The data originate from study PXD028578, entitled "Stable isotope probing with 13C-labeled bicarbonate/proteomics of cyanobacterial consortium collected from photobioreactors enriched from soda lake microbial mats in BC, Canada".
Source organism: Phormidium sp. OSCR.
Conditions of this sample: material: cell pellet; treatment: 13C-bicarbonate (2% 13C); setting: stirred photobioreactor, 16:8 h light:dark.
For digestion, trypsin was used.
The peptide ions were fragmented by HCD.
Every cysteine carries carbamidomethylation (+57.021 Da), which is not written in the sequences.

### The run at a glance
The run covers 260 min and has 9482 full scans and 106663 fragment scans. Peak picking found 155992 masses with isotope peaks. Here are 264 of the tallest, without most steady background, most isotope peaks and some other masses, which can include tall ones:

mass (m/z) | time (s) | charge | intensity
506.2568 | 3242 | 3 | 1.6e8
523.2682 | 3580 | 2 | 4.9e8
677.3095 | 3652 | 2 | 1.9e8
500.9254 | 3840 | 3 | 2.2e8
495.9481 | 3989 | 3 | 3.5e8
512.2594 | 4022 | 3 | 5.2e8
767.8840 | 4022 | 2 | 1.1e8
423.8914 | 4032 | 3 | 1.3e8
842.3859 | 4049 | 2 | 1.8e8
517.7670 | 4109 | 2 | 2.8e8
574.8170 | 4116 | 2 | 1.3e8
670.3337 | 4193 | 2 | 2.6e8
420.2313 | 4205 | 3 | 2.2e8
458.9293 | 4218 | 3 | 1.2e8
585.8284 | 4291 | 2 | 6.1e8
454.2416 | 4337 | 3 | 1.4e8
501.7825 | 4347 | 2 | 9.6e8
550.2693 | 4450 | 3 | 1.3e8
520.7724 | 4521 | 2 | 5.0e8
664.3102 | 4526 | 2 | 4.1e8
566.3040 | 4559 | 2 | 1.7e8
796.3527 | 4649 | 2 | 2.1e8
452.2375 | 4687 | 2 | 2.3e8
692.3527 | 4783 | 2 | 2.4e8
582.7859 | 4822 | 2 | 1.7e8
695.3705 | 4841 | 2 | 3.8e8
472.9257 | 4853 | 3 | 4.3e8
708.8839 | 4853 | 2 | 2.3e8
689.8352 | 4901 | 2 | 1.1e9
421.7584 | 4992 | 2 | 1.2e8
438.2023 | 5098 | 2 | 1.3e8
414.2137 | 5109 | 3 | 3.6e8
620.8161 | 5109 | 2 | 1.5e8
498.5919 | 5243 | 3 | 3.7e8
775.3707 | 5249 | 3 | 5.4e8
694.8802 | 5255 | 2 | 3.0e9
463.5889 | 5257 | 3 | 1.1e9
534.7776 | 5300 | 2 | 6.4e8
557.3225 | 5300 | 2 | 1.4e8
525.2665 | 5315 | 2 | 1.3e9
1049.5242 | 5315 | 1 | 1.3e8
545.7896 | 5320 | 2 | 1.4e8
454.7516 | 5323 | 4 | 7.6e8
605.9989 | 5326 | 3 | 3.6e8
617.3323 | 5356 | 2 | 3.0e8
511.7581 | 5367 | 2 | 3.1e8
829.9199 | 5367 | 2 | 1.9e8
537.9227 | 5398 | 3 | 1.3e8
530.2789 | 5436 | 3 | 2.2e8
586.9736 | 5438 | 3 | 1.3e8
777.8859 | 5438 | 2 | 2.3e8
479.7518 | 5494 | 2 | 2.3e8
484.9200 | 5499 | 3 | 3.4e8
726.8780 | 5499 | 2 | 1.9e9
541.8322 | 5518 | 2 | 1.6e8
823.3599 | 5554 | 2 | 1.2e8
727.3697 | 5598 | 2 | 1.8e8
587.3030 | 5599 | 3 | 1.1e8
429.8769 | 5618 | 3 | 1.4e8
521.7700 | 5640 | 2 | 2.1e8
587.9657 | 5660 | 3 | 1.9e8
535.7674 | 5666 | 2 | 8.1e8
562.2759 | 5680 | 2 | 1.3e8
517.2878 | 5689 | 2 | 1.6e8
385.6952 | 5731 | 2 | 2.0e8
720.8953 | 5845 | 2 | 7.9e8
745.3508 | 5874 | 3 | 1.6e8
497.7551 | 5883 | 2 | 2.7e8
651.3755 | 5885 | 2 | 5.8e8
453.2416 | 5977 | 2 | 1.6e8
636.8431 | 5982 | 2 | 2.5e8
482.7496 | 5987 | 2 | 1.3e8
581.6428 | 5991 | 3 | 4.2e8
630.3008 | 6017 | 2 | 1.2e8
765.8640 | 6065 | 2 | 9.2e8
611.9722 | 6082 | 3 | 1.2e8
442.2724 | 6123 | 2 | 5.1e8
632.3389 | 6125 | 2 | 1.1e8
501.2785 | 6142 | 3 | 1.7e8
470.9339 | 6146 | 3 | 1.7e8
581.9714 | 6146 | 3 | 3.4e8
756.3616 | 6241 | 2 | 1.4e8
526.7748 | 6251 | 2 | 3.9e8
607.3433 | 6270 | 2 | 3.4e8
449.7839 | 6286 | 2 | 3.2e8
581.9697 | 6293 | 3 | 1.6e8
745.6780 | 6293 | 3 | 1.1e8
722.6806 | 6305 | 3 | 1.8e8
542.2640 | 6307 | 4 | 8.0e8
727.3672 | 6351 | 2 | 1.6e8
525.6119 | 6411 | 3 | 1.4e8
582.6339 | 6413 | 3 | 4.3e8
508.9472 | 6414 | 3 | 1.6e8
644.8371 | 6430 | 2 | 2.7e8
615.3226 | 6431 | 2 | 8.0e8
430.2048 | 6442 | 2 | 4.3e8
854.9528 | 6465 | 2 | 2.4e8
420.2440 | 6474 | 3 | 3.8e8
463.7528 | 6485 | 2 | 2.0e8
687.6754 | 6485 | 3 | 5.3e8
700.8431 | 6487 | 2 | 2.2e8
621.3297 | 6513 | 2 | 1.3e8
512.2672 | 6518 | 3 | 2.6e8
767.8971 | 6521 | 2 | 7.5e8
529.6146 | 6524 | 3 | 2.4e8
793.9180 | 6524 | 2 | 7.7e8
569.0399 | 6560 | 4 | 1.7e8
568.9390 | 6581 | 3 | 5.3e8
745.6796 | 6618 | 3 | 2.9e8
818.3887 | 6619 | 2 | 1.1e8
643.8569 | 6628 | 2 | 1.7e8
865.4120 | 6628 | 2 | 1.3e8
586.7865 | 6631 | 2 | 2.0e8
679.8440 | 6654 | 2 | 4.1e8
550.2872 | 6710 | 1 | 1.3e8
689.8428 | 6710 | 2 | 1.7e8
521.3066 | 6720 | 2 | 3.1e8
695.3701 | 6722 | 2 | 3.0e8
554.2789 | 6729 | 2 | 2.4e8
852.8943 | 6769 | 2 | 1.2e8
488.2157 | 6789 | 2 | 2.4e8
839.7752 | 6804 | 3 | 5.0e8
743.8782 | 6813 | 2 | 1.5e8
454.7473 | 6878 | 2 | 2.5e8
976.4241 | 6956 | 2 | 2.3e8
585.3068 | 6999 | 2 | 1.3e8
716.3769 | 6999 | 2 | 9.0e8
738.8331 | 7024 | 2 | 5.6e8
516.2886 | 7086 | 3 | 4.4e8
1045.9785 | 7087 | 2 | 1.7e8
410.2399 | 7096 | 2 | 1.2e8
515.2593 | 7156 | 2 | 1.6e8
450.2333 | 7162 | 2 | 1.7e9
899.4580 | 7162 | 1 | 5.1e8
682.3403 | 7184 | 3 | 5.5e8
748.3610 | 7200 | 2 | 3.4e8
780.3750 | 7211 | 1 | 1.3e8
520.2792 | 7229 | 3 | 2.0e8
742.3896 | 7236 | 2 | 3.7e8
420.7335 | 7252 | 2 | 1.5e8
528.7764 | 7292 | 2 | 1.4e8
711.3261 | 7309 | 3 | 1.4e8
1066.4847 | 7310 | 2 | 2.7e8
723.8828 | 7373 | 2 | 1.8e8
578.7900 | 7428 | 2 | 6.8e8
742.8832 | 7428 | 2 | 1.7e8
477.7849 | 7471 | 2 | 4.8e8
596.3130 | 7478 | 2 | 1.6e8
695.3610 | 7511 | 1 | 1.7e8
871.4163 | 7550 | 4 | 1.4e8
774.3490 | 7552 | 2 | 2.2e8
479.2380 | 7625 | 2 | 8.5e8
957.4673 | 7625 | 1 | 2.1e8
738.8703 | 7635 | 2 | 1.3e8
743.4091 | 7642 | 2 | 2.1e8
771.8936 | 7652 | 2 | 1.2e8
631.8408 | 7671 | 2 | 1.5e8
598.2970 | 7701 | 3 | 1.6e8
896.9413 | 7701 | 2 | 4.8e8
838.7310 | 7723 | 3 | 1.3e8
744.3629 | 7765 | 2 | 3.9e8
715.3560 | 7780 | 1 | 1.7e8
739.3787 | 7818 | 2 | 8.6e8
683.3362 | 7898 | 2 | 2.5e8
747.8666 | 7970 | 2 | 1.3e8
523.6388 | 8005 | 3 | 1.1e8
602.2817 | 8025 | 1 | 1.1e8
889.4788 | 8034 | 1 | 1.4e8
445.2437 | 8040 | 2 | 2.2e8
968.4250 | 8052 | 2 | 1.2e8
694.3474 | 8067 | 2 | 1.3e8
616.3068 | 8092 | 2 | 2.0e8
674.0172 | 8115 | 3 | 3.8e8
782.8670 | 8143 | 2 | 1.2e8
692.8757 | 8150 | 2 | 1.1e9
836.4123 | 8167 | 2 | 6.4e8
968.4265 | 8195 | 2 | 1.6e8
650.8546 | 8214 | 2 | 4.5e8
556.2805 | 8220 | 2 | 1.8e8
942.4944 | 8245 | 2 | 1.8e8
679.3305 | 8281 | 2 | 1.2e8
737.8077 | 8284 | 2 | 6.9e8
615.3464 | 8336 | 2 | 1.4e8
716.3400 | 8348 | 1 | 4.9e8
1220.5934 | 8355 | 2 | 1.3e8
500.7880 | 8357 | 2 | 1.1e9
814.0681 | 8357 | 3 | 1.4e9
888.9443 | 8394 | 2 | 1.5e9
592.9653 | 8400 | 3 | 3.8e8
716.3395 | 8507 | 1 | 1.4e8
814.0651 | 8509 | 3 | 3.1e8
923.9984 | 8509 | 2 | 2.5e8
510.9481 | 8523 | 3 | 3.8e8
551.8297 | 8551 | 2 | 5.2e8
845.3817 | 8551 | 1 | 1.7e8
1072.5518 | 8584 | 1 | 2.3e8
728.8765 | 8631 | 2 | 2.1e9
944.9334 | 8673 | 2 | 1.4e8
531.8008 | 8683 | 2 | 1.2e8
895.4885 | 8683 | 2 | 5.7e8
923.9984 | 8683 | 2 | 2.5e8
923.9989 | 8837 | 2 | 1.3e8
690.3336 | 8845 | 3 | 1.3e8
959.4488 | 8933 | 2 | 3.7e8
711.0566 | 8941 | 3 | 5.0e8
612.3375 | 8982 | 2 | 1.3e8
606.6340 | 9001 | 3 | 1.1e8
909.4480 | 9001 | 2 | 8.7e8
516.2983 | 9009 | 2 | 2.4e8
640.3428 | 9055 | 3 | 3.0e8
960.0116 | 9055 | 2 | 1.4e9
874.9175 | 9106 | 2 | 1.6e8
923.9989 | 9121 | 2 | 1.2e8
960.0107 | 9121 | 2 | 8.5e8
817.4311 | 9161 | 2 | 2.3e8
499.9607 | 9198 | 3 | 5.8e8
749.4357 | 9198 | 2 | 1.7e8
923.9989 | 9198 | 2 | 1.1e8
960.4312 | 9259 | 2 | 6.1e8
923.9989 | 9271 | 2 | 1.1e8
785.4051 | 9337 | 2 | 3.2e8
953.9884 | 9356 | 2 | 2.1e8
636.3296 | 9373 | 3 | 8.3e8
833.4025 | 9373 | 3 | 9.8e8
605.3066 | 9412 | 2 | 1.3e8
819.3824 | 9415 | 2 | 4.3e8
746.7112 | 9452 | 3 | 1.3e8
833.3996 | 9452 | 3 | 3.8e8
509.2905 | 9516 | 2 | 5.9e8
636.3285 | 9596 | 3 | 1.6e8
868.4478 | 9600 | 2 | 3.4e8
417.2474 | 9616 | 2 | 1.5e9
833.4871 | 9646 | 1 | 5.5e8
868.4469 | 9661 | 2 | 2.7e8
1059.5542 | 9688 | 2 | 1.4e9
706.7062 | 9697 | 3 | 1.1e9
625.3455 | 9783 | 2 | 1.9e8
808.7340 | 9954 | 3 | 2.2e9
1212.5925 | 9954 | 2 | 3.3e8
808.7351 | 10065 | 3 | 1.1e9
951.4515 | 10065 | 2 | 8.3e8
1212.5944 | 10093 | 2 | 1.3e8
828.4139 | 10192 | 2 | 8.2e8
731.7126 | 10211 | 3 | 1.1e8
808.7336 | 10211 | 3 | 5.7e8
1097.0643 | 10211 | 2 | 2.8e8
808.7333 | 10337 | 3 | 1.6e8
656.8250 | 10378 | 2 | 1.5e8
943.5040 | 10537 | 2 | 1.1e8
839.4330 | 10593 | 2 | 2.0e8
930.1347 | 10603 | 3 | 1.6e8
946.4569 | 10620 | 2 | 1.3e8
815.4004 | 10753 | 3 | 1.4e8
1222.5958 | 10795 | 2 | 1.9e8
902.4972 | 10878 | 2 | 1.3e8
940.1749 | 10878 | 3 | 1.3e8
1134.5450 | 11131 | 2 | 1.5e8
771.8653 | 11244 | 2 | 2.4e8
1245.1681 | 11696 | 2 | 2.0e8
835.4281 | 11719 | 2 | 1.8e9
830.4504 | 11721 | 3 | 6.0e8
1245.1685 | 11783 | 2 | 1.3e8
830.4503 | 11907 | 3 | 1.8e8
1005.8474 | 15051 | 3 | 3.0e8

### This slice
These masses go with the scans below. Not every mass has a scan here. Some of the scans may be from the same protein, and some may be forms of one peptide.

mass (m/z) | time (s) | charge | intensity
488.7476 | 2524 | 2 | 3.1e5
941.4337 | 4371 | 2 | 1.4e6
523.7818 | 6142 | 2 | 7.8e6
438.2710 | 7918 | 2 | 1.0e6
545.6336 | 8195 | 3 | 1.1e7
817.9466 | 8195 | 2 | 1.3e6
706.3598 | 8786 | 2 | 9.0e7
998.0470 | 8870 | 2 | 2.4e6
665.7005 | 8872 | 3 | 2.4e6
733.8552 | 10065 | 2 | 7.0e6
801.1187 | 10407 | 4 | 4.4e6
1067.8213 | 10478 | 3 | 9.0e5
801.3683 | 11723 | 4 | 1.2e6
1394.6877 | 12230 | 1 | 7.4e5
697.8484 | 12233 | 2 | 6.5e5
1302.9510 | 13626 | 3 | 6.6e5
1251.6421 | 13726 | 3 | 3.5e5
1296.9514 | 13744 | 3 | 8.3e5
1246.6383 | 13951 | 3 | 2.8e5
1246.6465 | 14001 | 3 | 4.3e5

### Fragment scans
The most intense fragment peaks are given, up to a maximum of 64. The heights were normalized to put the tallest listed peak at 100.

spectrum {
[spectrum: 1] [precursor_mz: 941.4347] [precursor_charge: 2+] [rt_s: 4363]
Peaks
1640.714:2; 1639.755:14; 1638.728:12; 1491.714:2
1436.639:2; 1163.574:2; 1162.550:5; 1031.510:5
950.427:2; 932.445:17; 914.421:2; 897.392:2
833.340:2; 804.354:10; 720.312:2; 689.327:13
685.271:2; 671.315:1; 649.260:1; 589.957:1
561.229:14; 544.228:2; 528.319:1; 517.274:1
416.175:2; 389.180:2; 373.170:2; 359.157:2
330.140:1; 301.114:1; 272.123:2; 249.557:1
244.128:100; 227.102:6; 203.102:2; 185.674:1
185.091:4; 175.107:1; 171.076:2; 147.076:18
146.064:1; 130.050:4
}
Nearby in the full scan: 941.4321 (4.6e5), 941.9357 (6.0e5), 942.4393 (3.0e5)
Matches: {"TTSTSNQMVKPYQGDPQ": "firm"}
Peak identities:
  130.050 y(1)-NH3
  147.076 y(1)
  175.107 a(2)
  185.091 b(2)-H2O
  203.102 b(2)
  227.102 y(2)-NH3
  244.128 y(2)
  272.123 b(3)-H2O
  301.114 int QGD
  330.140 int SNQ
  359.157 y(3)
  373.170 b(4)-H2O
  389.180 int PYQ
  416.175 y(4)
  517.274 int KPYQ
  544.228 y(5)
  561.229 int PYQGD
  720.312 b(7)
  804.354 y(7)
  833.340 b(8)-H2O
  914.421 y(8)-H2O
  932.445 y(8)
  950.427 b(9)
  1031.510 y(9)
  1162.550 y(10)
  1638.728 b(15)

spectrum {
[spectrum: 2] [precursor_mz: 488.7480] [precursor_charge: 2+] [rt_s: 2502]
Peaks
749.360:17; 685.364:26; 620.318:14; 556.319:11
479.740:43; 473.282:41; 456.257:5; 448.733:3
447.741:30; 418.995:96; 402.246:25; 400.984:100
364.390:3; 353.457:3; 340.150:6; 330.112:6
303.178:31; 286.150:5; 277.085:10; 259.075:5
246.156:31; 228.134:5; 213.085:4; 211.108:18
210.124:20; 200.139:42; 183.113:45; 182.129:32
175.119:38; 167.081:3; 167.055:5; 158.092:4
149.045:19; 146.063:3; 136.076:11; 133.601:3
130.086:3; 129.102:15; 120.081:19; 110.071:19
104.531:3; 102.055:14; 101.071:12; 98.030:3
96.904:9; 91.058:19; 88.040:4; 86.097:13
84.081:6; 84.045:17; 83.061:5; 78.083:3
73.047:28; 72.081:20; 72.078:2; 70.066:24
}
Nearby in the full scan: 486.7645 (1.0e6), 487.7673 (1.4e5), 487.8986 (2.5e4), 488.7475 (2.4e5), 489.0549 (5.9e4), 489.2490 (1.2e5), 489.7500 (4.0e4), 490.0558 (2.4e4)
Matches: {"QVEM(+15.99)AVQR": "firm"}
Peak identities:
  72.081 imm. V
  84.045 imm. E-H2O
  101.071 a(1)
  102.055 imm. E
  158.092 y(1)-NH3
  175.119 y(1)
  200.139 a(2)
  210.124 b(2)-H2O
  211.108 b(2)-NH3
  228.134 b(2)
  286.150 y(2)-NH3
  303.178 y(2)
  340.150 b(3)-NH3
  402.246 y(3)
  456.257 y(4)-NH3
  473.282 y(4)
  479.740 precursor-H2O++
  556.319 y(5)-CH4SO
  620.318 y(5)
  685.364 y(6)-CH4SO
  749.360 y(6)

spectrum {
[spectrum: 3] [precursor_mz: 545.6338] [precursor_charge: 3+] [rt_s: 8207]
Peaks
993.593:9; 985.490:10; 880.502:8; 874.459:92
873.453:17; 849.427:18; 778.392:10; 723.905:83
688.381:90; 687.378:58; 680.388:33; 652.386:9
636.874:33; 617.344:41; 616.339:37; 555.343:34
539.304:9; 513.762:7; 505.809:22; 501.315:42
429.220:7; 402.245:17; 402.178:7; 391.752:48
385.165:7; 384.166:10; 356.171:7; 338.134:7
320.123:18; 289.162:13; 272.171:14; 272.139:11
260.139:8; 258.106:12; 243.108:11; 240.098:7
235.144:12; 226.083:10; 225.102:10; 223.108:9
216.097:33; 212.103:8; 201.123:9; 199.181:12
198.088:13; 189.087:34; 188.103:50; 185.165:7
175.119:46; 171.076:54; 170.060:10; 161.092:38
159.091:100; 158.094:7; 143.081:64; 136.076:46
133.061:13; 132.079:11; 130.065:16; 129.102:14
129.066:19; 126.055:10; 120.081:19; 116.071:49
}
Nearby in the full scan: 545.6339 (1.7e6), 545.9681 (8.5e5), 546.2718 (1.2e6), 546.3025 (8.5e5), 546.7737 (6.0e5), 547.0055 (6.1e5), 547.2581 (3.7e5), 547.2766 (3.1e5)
Matches: {"STSSYVLDLIQRPR": "firm"}
Peak identities:
  136.076 imm. Y
  158.094 y(1)-NH3
  161.092 a(2)
  171.076 b(2)-H2O
  175.119 y(1)
  189.087 b(2)
  258.106 b(3)-H2O
  272.171 y(2)
  320.123 int SSY-H2O
  338.134 int SSY
  391.752 y(6)++
  505.809 y(8)++
  539.304 y(4)-NH3
  555.343 y(9)++
  636.874 y(10)++
  652.386 y(5)-NH3
  680.388 y(11)++
  723.905 y(12)++
  880.502 y(7)-NH3

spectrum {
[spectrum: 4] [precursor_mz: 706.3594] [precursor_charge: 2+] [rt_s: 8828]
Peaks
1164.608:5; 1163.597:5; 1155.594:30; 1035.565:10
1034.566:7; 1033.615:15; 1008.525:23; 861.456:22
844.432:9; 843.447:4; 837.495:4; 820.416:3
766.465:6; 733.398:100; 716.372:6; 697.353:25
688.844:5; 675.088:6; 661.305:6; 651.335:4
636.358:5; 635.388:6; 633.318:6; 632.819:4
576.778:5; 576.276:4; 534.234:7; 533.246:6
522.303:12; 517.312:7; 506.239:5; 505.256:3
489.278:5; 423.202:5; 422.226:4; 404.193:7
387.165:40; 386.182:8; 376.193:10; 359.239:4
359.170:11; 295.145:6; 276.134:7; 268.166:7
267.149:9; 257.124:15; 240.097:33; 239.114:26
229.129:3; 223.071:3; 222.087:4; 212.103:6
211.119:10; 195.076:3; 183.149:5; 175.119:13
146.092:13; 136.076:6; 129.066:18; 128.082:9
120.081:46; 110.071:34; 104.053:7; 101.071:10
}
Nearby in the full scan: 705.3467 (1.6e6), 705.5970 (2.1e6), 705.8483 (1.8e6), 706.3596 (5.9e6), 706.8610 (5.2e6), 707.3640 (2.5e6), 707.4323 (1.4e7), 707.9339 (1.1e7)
Matches: {"QQFFQPFINSR": "firm"}
Peak identities:
  101.071 a(1)
  120.081 imm. F
  175.119 y(1)
  229.129 a(2)
  239.114 b(2)-H2O
  240.097 b(2)-NH3
  257.124 b(2)
  267.149 int FF-CO
  276.134 int QF
  295.145 int FF
  359.170 y(3)-NH3
  376.193 y(3)
  386.182 b(3)-H2O
  387.165 b(3)-NH3
  404.193 b(3)
  422.226 y(7)-H2O++
  423.202 int QFF
  489.278 y(4)
  533.246 b(4)-H2O
  534.234 b(4)-NH3
  633.318 y(10)-H2O++
  661.305 b(5)-H2O
  697.353 precursor-H2O++
  716.372 y(6)-NH3
  733.398 y(6)
  843.447 y(7)-H2O
  844.432 y(7)-NH3
  861.456 y(7)
  1008.525 y(8)
  1155.594 y(9)

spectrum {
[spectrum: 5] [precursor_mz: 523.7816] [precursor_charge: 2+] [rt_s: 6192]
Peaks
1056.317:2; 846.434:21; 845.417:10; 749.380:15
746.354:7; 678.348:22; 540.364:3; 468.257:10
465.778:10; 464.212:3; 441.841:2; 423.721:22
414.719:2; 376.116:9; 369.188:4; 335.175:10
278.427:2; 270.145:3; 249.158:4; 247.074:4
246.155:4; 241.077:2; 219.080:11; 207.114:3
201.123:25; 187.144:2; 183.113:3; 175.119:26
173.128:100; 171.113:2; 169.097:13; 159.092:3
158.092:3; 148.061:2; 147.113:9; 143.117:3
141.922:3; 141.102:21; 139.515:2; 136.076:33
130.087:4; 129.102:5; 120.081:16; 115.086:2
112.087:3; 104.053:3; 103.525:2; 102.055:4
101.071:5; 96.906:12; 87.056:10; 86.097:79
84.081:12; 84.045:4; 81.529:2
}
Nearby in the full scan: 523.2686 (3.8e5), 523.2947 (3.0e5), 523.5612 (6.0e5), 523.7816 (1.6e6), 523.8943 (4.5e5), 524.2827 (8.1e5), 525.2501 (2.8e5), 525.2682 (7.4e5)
Matches: {"SIPATLEGMK": "firm"}
Peak identities:
  84.045 imm. E-H2O
  84.081 imm. K-NH3
  86.097 imm. L/I
  102.055 imm. E
  104.053 imm. M
  129.102 y(1)-H2O
  130.087 y(1)-NH3
  141.102 int PA-CO
  147.113 y(1)
  169.097 int PA
  173.128 a(2)
  183.113 b(2)-H2O
  201.123 b(2)
  270.145 int PAT
  335.175 y(3)
  414.719 y(8)-H2O++
  423.721 y(8)++
  464.212 y(4)
  678.348 y(6)
  749.380 y(7)
  846.434 y(8)

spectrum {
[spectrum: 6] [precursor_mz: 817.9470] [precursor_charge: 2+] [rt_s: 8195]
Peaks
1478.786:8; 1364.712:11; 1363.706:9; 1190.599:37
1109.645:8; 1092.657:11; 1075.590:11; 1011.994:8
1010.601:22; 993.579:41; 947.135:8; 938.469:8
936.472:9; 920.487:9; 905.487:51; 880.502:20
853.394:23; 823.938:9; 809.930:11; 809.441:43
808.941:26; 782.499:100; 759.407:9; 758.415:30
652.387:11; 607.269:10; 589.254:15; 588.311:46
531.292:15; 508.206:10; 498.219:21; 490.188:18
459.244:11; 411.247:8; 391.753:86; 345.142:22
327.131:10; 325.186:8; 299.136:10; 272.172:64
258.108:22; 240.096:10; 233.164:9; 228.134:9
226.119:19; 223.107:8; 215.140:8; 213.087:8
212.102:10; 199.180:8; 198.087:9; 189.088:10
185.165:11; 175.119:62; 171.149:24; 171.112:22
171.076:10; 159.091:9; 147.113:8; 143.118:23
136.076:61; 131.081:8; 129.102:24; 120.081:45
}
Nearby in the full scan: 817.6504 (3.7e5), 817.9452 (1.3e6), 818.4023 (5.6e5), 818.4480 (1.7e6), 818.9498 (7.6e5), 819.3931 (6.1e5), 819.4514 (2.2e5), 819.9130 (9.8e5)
The same neutral mass as scan 3, in a different charge state and at about the same time. The peaks in common include that scan's b(2), y(1) and y(2).
Matches: {"STSSYVLDLIQRPR": "good"}
Peak identities:
  136.076 imm. Y
  171.076 b(2)-H2O
  175.119 y(1)
  189.088 b(2)
  258.108 b(3)-H2O
  272.172 y(2)
  345.142 b(4)-H2O
  411.247 y(3)-NH3
  508.206 b(5)-H2O
  607.269 b(6)-H2O
  652.387 y(5)-NH3
  782.499 y(6)
  808.941 precursor-H2O++
  809.441 precursor-NH3++
  853.394 b(8)
  880.502 y(7)-NH3
  993.579 y(8)-NH3
  1010.601 y(8)
  1092.657 y(9)-NH3
  1190.599 b(11)-NH3

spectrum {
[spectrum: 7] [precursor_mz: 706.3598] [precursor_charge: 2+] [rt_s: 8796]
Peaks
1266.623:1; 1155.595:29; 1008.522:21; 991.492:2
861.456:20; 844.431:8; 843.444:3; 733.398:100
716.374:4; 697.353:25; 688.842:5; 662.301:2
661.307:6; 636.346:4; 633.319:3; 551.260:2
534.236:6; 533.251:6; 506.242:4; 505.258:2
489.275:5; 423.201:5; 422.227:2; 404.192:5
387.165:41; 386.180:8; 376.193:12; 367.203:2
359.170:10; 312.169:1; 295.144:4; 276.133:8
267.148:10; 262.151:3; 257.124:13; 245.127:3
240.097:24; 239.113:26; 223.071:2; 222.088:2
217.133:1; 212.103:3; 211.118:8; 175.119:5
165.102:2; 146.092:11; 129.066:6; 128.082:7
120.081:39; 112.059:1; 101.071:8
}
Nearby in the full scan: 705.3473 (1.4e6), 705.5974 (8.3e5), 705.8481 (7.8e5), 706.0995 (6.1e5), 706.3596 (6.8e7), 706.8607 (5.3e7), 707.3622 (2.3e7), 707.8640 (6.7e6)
Same precursor as scan 4. Recurring here: scan 4's b(3), y(1), y(3), y(4), y(6), y(7), y(8) and y(9).
Matches: {"QQFFQPFINSR": "firm"}
Peak identities:
  101.071 a(1)
  120.081 imm. F
  175.119 y(1)
  239.113 b(2)-H2O
  240.097 b(2)-NH3
  245.127 y(2)-NH3
  257.124 b(2)
  262.151 y(2)
  267.148 int FF-CO
  276.133 int QF
  295.144 int FF
  359.170 y(3)-NH3
  367.203 y(6)++
  376.193 y(3)
  386.180 b(3)-H2O
  387.165 b(3)-NH3
  404.192 b(3)
  422.227 y(7)-H2O++
  423.201 int QFF
  489.275 y(4)
  533.251 b(4)-H2O
  534.236 b(4)-NH3
  551.260 b(4)
  633.319 y(10)-H2O++
  636.346 y(5)
  661.307 b(5)-H2O
  697.353 precursor-H2O++
  716.374 y(6)-NH3
  733.398 y(6)
  843.444 y(7)-H2O
  844.431 y(7)-NH3
  861.456 y(7)
  991.492 y(8)-NH3
  1008.522 y(8)
  1155.595 y(9)
  1266.623 y(10)-NH3

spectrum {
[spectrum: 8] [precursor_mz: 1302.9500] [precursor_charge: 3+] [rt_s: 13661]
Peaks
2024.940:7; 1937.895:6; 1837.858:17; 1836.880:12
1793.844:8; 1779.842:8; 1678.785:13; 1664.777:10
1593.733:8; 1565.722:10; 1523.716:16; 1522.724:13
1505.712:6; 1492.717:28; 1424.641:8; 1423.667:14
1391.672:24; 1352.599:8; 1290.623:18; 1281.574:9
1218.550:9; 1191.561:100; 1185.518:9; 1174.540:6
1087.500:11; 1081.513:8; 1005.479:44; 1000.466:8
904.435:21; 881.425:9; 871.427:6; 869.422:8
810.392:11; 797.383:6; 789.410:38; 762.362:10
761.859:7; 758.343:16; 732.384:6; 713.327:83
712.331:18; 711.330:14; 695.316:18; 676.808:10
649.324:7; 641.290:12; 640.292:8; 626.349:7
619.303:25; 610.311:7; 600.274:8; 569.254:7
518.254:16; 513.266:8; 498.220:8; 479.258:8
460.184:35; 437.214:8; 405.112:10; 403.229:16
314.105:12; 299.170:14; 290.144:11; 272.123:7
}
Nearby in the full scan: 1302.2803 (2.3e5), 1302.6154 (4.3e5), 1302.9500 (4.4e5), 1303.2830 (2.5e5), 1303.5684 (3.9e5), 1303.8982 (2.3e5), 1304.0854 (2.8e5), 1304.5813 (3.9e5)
Matches: {"M(+15.99)SPQPGVPAEEAAAAVAAESSTGTWTTVWTDGLTDLDR with an M+2 precursor": "firm"}
Peak identities:
  272.123 int EAA
  290.144 y(2)
  403.229 y(3)
  460.184 b(4)
  479.258 int PQPGV
  498.220 int PAEEA
  518.254 y(4)
  569.254 int PAEEAA
  619.303 y(5)
  649.324 b(7)-CH4SO
  695.316 b(7)-H2O
  713.327 b(7)
  732.384 y(6)
  789.410 y(7)
  810.392 b(8)
  881.425 b(9)
  904.435 y(8)
  1005.479 y(9)
  1174.540 y(10)-NH3
  1191.561 y(10)
  1281.574 b(13)
  1290.623 y(11)
  1352.599 b(14)
  1391.672 y(12)
  1423.667 b(15)
  1492.717 y(13)
  1505.712 b(16)-NH3
  1522.724 b(16)
  1523.716 b(16) 13C
  1593.733 b(17)
  1664.777 b(18)
  1678.785 y(14)
  1779.842 y(15)
  1793.844 b(19)
  1836.880 y(16)
  1937.895 y(17)
  2024.940 y(18)

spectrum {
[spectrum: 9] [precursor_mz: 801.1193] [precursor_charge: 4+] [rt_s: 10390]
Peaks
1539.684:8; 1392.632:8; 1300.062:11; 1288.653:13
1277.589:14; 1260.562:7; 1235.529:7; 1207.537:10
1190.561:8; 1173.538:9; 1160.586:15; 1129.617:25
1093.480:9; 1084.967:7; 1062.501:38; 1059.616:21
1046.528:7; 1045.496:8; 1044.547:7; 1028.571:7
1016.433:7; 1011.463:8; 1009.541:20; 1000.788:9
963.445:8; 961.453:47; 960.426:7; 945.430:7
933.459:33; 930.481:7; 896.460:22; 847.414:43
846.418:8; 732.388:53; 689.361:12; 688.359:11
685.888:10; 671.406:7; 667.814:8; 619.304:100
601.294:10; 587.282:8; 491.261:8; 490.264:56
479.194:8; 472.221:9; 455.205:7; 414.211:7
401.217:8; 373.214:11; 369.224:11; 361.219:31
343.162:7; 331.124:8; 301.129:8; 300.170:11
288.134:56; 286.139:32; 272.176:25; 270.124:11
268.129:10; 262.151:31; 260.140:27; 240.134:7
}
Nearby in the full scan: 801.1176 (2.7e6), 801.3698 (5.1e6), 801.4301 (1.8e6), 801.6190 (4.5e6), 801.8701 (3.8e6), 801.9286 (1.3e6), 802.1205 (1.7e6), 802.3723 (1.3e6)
Matches: {"TTTWIWNLHADAHDFDSQTNDLEEVSR": "firm"}
Peak identities:
  260.140 int TW-CO
  262.151 y(2)
  270.124 int TW-H2O
  272.176 int WI-CO
  286.139 b(3)-H2O
  288.134 int TW
  300.170 int WI
  301.129 int WN
  331.124 int DSQ
  343.162 int NDL
  361.219 y(3)
  401.217 int TWI
  414.211 int IWN
  472.221 b(4)-H2O
  490.264 y(4)
  587.282 y(10)-NH3++
  601.294 y(5)-H2O
  619.304 y(5)
  732.388 y(6)
  847.414 y(7)
  961.453 y(8)
  1016.433 y(18)-NH3++
  1045.496 y(9)-NH3
  1062.501 y(9)
  1084.967 y(19)-NH3++
  1093.480 y(19)++
  1173.538 y(10)-NH3
  1190.561 y(10)
  1235.529 b(21)++
  1260.562 y(11)-NH3
  1277.589 y(11)
  1300.062 y(22)++
  1392.632 y(12)
  1539.684 y(13)

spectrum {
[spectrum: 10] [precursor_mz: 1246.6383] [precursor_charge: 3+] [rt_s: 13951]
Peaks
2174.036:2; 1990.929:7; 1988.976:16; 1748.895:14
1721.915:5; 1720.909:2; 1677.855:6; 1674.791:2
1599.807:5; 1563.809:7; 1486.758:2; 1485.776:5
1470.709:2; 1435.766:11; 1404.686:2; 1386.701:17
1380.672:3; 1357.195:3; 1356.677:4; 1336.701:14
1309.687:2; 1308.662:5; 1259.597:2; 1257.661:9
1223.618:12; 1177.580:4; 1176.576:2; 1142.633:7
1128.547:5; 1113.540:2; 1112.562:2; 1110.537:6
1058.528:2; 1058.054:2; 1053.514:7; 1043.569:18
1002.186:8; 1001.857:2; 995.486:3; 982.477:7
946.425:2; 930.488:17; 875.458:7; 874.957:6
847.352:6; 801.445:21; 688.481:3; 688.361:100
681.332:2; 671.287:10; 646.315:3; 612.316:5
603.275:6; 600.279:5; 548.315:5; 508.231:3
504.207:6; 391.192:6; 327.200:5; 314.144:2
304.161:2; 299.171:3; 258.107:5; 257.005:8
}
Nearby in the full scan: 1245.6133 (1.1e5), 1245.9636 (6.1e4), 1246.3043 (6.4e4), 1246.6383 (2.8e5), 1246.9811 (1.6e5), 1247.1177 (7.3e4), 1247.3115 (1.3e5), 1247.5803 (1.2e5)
Matches: {"YRGMYPTLAGLIVQNAPYDKVEDVLEIPSLSER with an M+1 precursor": "good"}
Peak identities:
  304.161 y(2)
  314.144 int QNA
  391.192 y(3)
  508.231 b(4)
  612.316 b(11)++
  671.287 b(5)
  688.361 y(6)
  801.445 y(7)
  874.957 b(16)++
  875.458 b(16)++ 13C
  930.488 y(8)
  982.477 b(8)
  1043.569 y(9)
  1053.514 b(9)
  1110.537 b(10)
  1142.633 y(10)
  1223.618 b(11)
  1257.661 y(11)
  1336.701 b(12)
  1386.701 y(12)
  1435.766 b(13)
  1485.776 y(13)
  1563.809 b(14)
  1677.855 b(15)
  1720.909 a(16)
  1721.915 a(16) 13C
  1748.895 b(16)

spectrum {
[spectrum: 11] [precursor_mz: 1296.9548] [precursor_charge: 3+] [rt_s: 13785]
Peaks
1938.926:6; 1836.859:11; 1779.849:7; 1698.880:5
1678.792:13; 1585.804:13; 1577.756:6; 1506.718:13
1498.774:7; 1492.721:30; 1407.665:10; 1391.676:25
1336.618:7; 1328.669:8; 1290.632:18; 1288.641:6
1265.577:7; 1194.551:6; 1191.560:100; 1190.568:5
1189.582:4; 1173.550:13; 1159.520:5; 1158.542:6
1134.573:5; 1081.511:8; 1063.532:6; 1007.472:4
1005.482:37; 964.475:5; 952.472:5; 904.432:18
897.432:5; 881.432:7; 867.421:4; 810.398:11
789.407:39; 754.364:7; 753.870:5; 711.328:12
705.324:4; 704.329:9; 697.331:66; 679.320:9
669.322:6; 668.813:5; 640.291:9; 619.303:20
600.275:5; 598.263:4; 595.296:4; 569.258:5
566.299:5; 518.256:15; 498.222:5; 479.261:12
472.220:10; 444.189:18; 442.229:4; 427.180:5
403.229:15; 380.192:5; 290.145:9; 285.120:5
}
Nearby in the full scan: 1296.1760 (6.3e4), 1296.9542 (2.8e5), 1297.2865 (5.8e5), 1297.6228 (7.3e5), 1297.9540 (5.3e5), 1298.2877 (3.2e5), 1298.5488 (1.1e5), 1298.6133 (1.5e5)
Matches: {"MSPQPGVPAEEAAAAVAAESSTGTWTTVWTDGLTDLDR": "good"}
Peak identities:
  290.145 y(2)
  380.192 int PQPG
  403.229 y(3)
  427.180 int PAEE
  444.189 b(4)
  479.261 int PQPGV
  518.256 y(4)
  569.258 int PAEEAA
  598.263 b(6)
  619.303 y(5)
  679.320 b(7)-H2O
  697.331 b(7)
  789.407 y(7)
  904.432 y(8)
  1005.482 y(9)
  1173.550 y(10)-H2O
  1191.560 y(10)
  1194.551 b(12)
  1265.577 b(13)
  1290.632 y(11)
  1336.618 b(14)
  1391.676 y(12)
  1407.665 b(15)
  1492.721 y(13)
  1506.718 b(16)
  1577.756 b(17)
  1678.792 y(14)
  1779.849 y(15)
  1836.859 y(16)

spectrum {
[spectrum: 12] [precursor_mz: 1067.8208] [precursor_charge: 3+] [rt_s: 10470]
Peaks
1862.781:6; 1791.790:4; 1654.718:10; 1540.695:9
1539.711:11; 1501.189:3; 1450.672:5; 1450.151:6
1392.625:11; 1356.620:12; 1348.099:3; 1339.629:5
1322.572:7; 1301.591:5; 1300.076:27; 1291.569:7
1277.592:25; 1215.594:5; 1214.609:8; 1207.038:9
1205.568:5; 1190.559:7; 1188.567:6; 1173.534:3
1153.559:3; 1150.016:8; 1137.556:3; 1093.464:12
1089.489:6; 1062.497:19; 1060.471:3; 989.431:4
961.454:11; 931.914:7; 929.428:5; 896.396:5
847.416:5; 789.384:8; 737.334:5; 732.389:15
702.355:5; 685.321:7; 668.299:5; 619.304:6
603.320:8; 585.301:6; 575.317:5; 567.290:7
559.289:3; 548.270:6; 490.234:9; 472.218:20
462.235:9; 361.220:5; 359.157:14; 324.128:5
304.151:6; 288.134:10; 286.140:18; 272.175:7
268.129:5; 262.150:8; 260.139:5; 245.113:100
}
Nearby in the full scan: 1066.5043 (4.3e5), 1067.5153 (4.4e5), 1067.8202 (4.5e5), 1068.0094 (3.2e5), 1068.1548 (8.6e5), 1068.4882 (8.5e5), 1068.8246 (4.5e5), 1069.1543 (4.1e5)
The same neutral mass as scan 9, in a different charge state. The peaks in common include scan 9's y(8), y(9), y(10), y(11), y(12), y(13), y(19)++ and y(22)++.
Matches: {"TTTWIWNLHADAHDFDSQTNDLEEVSR": "firm"}
Peak identities:
  260.139 int TW-CO
  262.150 y(2)
  286.140 b(3)-H2O
  288.134 int TW
  304.151 b(3)
  324.128 int HAD
  361.220 y(3)
  462.235 a(4)
  472.218 b(4)-H2O
  490.234 b(4)
  575.317 a(5)
  585.301 b(5)-H2O
  603.320 b(5)
  619.304 y(5)
  732.389 y(6)
  789.384 b(6)
  847.416 y(7)
  896.396 y(15)++
  931.914 y(16)++
  961.454 y(8)
  989.431 y(17)++
  1062.497 y(9)
  1093.464 y(19)++
  1150.016 y(20)++
  1153.559 b(9)
  1173.534 y(10)-NH3
  1190.559 y(10)
  1207.038 y(21)++
  1277.592 y(11)
  1291.569 y(22)-NH3++
  1300.076 y(22)++
  1339.629 b(11)
  1348.099 b(23)-NH3++
  1356.620 b(23)++
  1392.625 y(12)
  1539.711 y(13)
  1654.718 y(14)
  1791.790 y(15)
  1862.781 y(16)

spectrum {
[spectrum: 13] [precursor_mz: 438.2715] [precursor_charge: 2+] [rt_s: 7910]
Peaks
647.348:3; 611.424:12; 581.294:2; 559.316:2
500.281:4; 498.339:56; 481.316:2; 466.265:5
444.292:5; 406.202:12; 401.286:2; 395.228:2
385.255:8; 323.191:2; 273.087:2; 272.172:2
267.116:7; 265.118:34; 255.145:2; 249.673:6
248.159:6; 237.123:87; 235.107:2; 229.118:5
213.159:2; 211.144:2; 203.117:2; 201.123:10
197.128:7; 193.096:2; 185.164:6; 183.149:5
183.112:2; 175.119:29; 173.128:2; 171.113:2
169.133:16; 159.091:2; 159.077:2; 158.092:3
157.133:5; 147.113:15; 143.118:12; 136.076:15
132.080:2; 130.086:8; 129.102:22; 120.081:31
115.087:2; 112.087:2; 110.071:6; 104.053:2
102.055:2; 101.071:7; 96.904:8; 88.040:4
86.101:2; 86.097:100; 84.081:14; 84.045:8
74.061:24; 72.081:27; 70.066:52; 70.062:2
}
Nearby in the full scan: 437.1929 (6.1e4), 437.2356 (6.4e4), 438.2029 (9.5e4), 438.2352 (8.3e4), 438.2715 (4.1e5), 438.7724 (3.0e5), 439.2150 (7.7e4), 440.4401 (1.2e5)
Matches: {"TYIPLLR": "good"}
Peak identities:
  70.066 imm. P
  74.061 a(1)
  86.097 imm. L/I
  112.087 imm. R-NH3
  136.076 imm. Y
  158.092 y(1)-NH3
  175.119 y(1)
  183.149 int IP-CO
  211.144 int IP
  237.123 a(2)
  249.673 y(4)++
  265.118 b(2)
  401.286 y(3)
  481.316 y(4)-NH3
  498.339 y(4)
  611.424 y(5)

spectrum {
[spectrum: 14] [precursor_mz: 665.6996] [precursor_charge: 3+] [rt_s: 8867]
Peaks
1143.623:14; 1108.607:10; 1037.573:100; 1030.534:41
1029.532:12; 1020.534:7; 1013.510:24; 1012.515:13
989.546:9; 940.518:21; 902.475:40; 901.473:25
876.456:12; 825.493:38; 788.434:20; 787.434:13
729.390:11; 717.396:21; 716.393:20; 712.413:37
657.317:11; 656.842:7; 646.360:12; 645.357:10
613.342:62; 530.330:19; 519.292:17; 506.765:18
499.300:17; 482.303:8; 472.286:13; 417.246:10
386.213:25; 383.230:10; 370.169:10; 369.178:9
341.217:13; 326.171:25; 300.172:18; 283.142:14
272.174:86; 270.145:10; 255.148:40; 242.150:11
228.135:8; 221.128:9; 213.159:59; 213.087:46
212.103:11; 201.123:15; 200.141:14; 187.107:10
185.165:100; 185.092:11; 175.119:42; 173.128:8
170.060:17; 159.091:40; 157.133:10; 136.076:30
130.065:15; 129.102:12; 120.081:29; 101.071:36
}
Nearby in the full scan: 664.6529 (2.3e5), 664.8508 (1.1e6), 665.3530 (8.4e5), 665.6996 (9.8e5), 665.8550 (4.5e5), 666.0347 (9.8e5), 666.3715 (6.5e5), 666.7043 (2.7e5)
Matches: {"IVTSVSAQTAPDLVNLNPR": "firm"}
Peak identities:
  101.071 imm. Q
  173.128 int VT-CO
  175.119 y(1)
  185.092 int PD-CO
  185.165 a(2)
  187.107 int SV
  200.141 int NL-CO
  201.123 int VT
  212.103 int NP
  213.087 int PD
  213.159 b(2)
  228.135 int NL
  255.148 y(2)-NH3
  270.145 int TAP
  272.174 y(2)
  326.171 int PDL
  383.230 b(4)-H2O
  386.213 y(3)
  482.303 b(5)-H2O
  499.300 y(4)
  519.292 y(9)++
  613.342 y(5)
  712.413 y(6)
  825.493 y(7)
  940.518 y(8)
  1020.534 y(9)-NH3
  1037.573 y(9)
  1108.607 y(10)

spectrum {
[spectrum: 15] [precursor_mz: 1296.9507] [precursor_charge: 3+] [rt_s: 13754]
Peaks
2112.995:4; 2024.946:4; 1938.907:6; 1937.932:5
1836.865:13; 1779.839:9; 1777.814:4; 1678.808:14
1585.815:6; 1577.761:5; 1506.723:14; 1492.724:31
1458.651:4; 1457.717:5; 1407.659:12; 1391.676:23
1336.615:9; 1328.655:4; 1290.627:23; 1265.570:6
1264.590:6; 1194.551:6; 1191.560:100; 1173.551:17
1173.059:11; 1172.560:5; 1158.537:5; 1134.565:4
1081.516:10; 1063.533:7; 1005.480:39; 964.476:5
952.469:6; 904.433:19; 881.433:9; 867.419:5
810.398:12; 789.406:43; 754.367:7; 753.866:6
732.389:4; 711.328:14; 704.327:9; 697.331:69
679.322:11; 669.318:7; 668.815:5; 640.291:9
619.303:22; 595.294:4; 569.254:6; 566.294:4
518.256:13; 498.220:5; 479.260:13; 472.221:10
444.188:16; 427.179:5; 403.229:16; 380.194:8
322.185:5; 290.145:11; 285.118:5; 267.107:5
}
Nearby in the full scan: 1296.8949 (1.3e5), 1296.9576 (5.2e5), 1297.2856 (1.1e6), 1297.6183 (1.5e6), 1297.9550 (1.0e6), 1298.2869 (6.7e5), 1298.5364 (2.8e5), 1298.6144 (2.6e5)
The same precursor as scan 11. Shared peaks include scan 11's y(9), y(10), y(11), y(12), y(13), y(14), y(15) and y(16).
Matches: {"MSPQPGVPAEEAAAAVAAESSTGTWTTVWTDGLTDLDR": "firm"}
Peak identities:
  290.145 y(2)
  380.194 int PQPG
  403.229 y(3)
  427.179 int PAEE
  444.188 b(4)
  479.260 int PQPGV
  498.220 int PAEEA
  518.256 y(4)
  569.254 int PAEEAA
  619.303 y(5)
  679.322 b(7)-H2O
  697.331 b(7)
  732.389 y(6)
  789.406 y(7)
  881.433 y(15)-H2O++
  904.433 y(8)
  1005.480 y(9)
  1173.551 y(10)-H2O
  1191.560 y(10)
  1194.551 b(12)
  1265.570 b(13)
  1290.627 y(11)
  1336.615 b(14)
  1391.676 y(12)
  1407.659 b(15)
  1492.724 y(13)
  1506.723 b(16)
  1577.761 b(17)
  1678.808 y(14)
  1779.839 y(15)
  1836.865 y(16)
  1937.932 y(17)
  2024.946 y(18)

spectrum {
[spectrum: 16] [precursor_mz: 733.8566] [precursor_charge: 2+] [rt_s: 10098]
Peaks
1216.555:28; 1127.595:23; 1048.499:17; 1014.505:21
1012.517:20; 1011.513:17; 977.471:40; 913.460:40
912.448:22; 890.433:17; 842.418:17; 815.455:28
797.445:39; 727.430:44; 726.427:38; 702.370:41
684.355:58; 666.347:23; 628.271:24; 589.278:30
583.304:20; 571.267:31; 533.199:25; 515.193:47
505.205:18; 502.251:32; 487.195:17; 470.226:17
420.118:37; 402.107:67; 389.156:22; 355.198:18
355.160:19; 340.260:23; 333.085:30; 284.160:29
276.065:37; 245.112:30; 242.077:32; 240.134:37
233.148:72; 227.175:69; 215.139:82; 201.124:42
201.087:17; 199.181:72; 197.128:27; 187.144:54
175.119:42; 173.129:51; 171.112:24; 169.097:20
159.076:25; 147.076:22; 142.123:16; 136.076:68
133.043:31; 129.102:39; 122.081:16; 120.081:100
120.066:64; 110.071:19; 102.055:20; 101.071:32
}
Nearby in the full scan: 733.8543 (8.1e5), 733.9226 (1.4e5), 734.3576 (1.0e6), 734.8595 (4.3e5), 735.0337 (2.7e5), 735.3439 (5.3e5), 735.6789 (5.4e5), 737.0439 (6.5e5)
Matches: {"LTSAESLLCDGSIT": "firm"}
Peak identities:
  102.055 y(1)-H2O
  120.066 y(1)
  133.043 imm. C(cam)
  187.144 a(2)
  197.128 b(2)-H2O
  215.139 b(2)
  233.148 y(2)
  284.160 b(3)-H2O
  333.085 int CDG
  355.198 b(4)-H2O
  420.118 int CDGS
  502.251 b(5)
  571.267 b(6)-H2O
  589.278 b(6)
  684.355 b(7)-H2O
  702.370 b(7)
  797.445 b(8)-H2O
  815.455 b(8)
  1216.555 b(12)-H2O

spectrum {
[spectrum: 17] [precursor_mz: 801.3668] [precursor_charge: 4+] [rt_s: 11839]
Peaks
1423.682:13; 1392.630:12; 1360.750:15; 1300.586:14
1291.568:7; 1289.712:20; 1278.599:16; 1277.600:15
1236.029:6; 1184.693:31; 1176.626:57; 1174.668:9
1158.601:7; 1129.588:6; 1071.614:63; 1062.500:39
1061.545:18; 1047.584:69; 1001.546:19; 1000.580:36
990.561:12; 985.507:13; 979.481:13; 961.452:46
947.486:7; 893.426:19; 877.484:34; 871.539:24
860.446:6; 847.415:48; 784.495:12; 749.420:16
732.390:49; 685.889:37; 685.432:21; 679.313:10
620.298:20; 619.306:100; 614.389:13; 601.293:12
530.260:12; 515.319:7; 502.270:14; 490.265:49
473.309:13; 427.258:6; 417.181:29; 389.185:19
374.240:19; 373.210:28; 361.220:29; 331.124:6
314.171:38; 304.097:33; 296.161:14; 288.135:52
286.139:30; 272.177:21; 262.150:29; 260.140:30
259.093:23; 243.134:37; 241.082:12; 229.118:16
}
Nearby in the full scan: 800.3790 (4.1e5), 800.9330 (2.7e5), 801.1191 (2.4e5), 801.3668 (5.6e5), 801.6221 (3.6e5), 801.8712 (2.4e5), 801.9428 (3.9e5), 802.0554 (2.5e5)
Relative to scan 9, the neutral mass is about 0.99 Da heavier. Shared peaks include scan 9's y(4), y(5), y(6), y(7), y(8), y(9), y(11) and y(12). Moved by the same mass, divided by the ion's charge: scan 9's b(21)++ to 1236.029.
Matches: {"TTTWIWN(+0.98)LHADAHDFDSQTNDLEEVSR": "tentative", "TTTWIWNLHADAHDFDSQTNDLEEVSR with an M+1 precursor": "speculative"}
Peak identities under the best match:
  262.150 y(2)
  286.139 b(3)-H2O
  331.124 int DSQ
  361.220 y(3)
  389.185 int TTW
  490.265 y(4)
  502.270 int TTWI
  601.293 y(5)-H2O
  619.306 y(5)
  732.390 y(6)
  847.415 y(7)
  961.452 y(8)
  1062.500 y(9)
  1236.029 b(21)++
  1277.600 y(11)
  1278.599 y(11) 13C
  1291.568 y(22)-H2O++
  1300.586 y(22)++
  1392.630 y(12)

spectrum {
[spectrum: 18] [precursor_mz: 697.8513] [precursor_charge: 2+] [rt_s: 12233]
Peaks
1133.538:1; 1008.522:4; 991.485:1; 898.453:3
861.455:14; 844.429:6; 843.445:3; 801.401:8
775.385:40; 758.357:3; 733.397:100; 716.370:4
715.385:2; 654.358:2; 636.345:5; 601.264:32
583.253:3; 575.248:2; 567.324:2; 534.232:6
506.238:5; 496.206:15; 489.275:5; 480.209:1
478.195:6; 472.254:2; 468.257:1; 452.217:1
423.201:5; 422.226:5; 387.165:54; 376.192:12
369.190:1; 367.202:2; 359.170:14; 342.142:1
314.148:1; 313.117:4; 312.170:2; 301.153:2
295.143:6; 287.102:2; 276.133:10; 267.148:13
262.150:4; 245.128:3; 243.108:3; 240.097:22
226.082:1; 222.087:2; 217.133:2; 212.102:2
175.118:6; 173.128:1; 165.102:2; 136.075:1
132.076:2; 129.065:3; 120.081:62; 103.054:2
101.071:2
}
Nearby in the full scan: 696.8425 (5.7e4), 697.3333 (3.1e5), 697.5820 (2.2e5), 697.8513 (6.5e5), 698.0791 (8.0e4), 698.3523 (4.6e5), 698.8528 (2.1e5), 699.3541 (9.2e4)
Relative to scan 4, this peptide measures about 17.02 Da lighter. Recurring here: that scan's y(1), y(3), y(4), y(6), y(7) and y(8).
Matches: {"(-17.03)-QQFFQPFINSR": "good"}
Peak identities:
  101.071 imm. Q
  120.081 imm. F
  175.118 y(1)
  212.102 a(2)
  217.133 int PF-CO
  222.087 b(2)-H2O
  240.097 b(2)
  245.128 int PF
  262.150 y(2)
  267.148 int FF-CO
  276.133 int QF
  295.143 int FF
  359.170 a(3)
  367.202 y(6)++
  376.192 y(3)
  387.165 b(3)
  422.226 y(7)-H2O++
  423.201 int QFF
  472.254 y(4)-NH3
  489.275 y(4)
  506.238 a(4)
  534.232 b(4)
  636.345 y(5)
  715.385 y(6)-H2O
  716.370 y(6)-NH3
  733.397 y(6)
  843.445 y(7)-H2O
  844.429 y(7)-NH3
  861.455 y(7)
  1008.522 y(8)
  1133.538 b(9)

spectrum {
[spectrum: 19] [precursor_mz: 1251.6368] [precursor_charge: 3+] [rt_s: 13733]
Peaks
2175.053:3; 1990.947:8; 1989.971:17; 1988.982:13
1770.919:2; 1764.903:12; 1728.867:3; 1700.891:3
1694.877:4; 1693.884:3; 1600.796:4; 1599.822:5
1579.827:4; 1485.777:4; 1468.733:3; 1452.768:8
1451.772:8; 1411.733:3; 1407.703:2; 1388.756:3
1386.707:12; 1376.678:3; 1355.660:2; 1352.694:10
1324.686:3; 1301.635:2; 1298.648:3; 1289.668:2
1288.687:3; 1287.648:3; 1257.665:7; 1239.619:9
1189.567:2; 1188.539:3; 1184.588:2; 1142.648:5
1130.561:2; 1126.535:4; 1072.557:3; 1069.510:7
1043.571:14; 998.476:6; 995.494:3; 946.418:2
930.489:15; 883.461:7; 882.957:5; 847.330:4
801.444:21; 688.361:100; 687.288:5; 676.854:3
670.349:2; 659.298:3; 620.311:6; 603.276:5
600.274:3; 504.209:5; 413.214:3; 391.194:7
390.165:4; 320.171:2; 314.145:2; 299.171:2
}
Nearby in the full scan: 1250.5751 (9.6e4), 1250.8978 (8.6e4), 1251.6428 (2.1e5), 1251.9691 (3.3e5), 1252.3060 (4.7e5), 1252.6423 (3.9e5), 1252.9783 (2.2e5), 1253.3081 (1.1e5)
Matches: {"YRGM(+15.99)YPTLAGLIVQNAPYDKVEDVLEIPSLSER": "good"}
Peak identities:
  314.145 int QNA
  320.171 b(2)
  391.194 y(3)
  413.214 int VQNA
  620.311 b(11)++
  659.298 a(5)
  670.349 y(6)-H2O
  676.854 b(12)++
  687.288 b(5)
  688.361 y(6)
  801.444 y(7)
  882.957 b(16)++
  883.461 b(16)++ 13C
  930.489 y(8)
  998.476 b(8)
  1043.571 y(9)
  1069.510 b(9)
  1126.535 b(10)
  1142.648 y(10)
  1239.619 b(11)
  1257.665 y(11)
  1352.694 b(12)
  1386.707 y(12)
  1451.772 b(13)
  1452.768 b(13) 13C
  1485.777 y(13)
  1579.827 b(14)
  1693.884 b(15)
  1694.877 b(15) 13C
  1764.903 b(16)

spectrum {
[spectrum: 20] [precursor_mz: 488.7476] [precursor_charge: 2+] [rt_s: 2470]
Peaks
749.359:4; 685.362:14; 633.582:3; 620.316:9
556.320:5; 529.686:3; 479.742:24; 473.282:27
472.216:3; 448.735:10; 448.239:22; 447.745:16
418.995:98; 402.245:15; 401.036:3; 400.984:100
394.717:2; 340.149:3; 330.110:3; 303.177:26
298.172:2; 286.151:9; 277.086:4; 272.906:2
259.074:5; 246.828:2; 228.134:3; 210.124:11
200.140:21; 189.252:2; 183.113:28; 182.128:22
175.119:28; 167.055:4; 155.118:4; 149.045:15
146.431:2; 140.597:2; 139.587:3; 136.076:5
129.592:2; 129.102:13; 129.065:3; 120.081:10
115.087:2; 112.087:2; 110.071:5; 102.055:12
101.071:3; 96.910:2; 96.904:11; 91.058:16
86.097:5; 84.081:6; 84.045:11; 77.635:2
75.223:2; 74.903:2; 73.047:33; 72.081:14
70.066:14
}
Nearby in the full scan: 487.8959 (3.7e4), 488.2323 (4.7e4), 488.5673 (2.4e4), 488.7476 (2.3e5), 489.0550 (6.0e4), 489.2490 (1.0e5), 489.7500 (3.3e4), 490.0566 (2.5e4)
Same precursor as scan 2. The peaks in common include that scan's b(2), y(1), y(2), y(3), y(4), y(5) and y(6).
Matches: {"QVEM(+15.99)AVQR": "firm"}
Peak identities:
  72.081 imm. V
  84.045 imm. E-H2O
  101.071 a(1)
  102.055 imm. E
  112.087 imm. R-NH3
  175.119 y(1)
  200.140 a(2)
  210.124 b(2)-H2O
  228.134 b(2)
  286.151 y(2)-NH3
  303.177 y(2)
  340.149 b(3)-NH3
  402.245 y(3)
  473.282 y(4)
  479.742 precursor-H2O++
  556.320 y(5)-CH4SO
  620.316 y(5)
  685.362 y(6)-CH4SO
  749.359 y(6)

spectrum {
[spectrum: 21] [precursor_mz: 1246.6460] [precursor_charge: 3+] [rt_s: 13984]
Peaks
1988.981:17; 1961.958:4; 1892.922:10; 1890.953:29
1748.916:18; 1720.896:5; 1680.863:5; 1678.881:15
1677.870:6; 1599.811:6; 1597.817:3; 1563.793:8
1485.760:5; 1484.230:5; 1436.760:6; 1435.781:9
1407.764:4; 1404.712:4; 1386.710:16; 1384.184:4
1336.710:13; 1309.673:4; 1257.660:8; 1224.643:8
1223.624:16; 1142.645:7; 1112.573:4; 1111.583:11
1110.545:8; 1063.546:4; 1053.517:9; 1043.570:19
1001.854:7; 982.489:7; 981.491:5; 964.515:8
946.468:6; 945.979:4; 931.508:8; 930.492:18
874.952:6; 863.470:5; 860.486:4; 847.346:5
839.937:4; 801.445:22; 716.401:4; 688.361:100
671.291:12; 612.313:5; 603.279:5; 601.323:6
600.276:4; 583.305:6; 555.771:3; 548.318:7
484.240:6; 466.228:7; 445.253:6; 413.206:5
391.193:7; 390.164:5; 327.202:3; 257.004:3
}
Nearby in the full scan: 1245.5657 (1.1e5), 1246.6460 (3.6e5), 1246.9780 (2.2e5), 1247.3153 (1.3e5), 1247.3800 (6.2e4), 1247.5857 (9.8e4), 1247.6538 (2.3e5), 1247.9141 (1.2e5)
Matches: {"YRGMYPTLAGLIVQNAPYDKVEDVLEIPSLSER with an M+1 precursor": "firm"}
Peak identities:
  391.193 y(3)
  555.771 b(10)++
  612.313 b(11)++
  671.291 b(5)
  688.361 y(6)
  801.445 y(7)
  874.952 b(16)++
  930.492 y(8)
  946.468 y(16)++
  982.489 b(8)
  1043.570 y(9)
  1053.517 b(9)
  1110.545 b(10)
  1142.645 y(10)
  1223.624 b(11)
  1257.660 y(11)
  1336.710 b(12)
  1386.710 y(12)
  1435.781 b(13)
  1485.760 y(13)
  1677.870 b(15)
  1678.881 b(15) 13C
  1680.863 y(30)++
  1748.916 b(16)
  1988.981 y(17)

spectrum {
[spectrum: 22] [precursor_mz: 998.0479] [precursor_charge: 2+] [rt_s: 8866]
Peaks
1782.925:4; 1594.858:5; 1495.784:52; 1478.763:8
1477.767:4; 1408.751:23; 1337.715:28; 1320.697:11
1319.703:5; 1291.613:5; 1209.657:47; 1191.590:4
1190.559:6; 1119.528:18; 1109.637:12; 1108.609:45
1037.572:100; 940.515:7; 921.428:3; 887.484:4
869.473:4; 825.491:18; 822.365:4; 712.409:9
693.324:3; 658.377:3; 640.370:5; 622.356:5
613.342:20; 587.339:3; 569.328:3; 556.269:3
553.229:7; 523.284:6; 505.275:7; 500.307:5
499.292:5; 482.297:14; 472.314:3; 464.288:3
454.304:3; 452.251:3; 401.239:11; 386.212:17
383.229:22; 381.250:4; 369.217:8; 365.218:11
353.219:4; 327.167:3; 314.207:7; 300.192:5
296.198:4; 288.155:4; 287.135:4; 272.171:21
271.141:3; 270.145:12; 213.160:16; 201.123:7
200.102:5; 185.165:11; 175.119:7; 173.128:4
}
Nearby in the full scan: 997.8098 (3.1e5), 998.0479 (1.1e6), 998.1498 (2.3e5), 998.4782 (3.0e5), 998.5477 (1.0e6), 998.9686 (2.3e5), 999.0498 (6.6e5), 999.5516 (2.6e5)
Same neutral mass as scan 14, in a different charge state and at about the same time. The peaks in common include scan 14's y(3), y(4), y(5), y(6), y(7), y(8), y(9) and y(10).
Matches: {"IVTSVSAQTAPDLVNLNPR": "firm"}
Peak identities:
  173.128 int VT-CO
  175.119 y(1)
  185.165 a(2)
  200.102 int AQ
  201.123 int VT
  213.160 b(2)
  270.145 int TAP
  272.171 y(2)
  287.135 int SAQ
  288.155 int VTS
  296.198 b(3)-H2O
  314.207 b(3)
  383.229 b(4)-H2O
  386.212 y(3)
  401.239 b(4)
  472.314 a(5)
  482.297 b(5)-H2O
  499.292 y(4)
  500.307 b(5)
  569.328 b(6)-H2O
  587.339 b(6)
  613.342 y(5)
  640.370 b(7)-H2O
  658.377 b(7)
  712.409 y(6)
  825.491 y(7)
  869.473 b(9)-H2O
  887.484 b(9)
  940.515 y(8)
  1037.572 y(9)
  1108.609 y(10)
  1209.657 y(11)
  1319.703 y(12)-H2O
  1320.697 y(12)-NH3
  1337.715 y(12)
  1408.751 y(13)
  1477.767 y(14)-H2O
  1495.784 y(14)
  1594.858 y(15)
  1782.925 y(17)

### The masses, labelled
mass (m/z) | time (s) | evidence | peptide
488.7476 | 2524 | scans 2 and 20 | QVEM(+15.99)AVQR
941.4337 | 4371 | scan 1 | TTSTSNQMVKPYQGDPQ
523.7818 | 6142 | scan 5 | SIPATLEGMK
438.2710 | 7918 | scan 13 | TYIPLLR
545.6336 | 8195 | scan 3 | STSSYVLDLIQRPR
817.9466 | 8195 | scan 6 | STSSYVLDLIQRPR
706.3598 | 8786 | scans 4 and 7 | QQFFQPFINSR
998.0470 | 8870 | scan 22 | IVTSVSAQTAPDLVNLNPR
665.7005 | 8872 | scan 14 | IVTSVSAQTAPDLVNLNPR
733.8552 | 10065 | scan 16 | LTSAESLLCDGSIT
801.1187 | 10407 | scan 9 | TTTWIWNLHADAHDFDSQTNDLEEVSR
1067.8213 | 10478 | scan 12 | TTTWIWNLHADAHDFDSQTNDLEEVSR
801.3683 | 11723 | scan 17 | TTTWIWN(+0.98)LHADAHDFDSQTNDLEEVSR (uncertain)
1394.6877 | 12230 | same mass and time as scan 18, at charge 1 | (-17.03)-QQFFQPFINSR
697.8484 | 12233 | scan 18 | (-17.03)-QQFFQPFINSR
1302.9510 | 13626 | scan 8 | M(+15.99)SPQPGVPAEEAAAAVAAESSTGTWTTVWTDGLTDLDR with an M+2 precursor
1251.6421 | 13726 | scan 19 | YRGM(+15.99)YPTLAGLIVQNAPYDKVEDVLEIPSLSER
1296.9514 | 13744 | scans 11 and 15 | MSPQPGVPAEEAAAAVAAESSTGTWTTVWTDGLTDLDR
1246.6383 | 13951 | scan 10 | YRGMYPTLAGLIVQNAPYDKVEDVLEIPSLSER with an M+1 precursor
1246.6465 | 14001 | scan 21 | YRGMYPTLAGLIVQNAPYDKVEDVLEIPSLSER with an M+1 precursor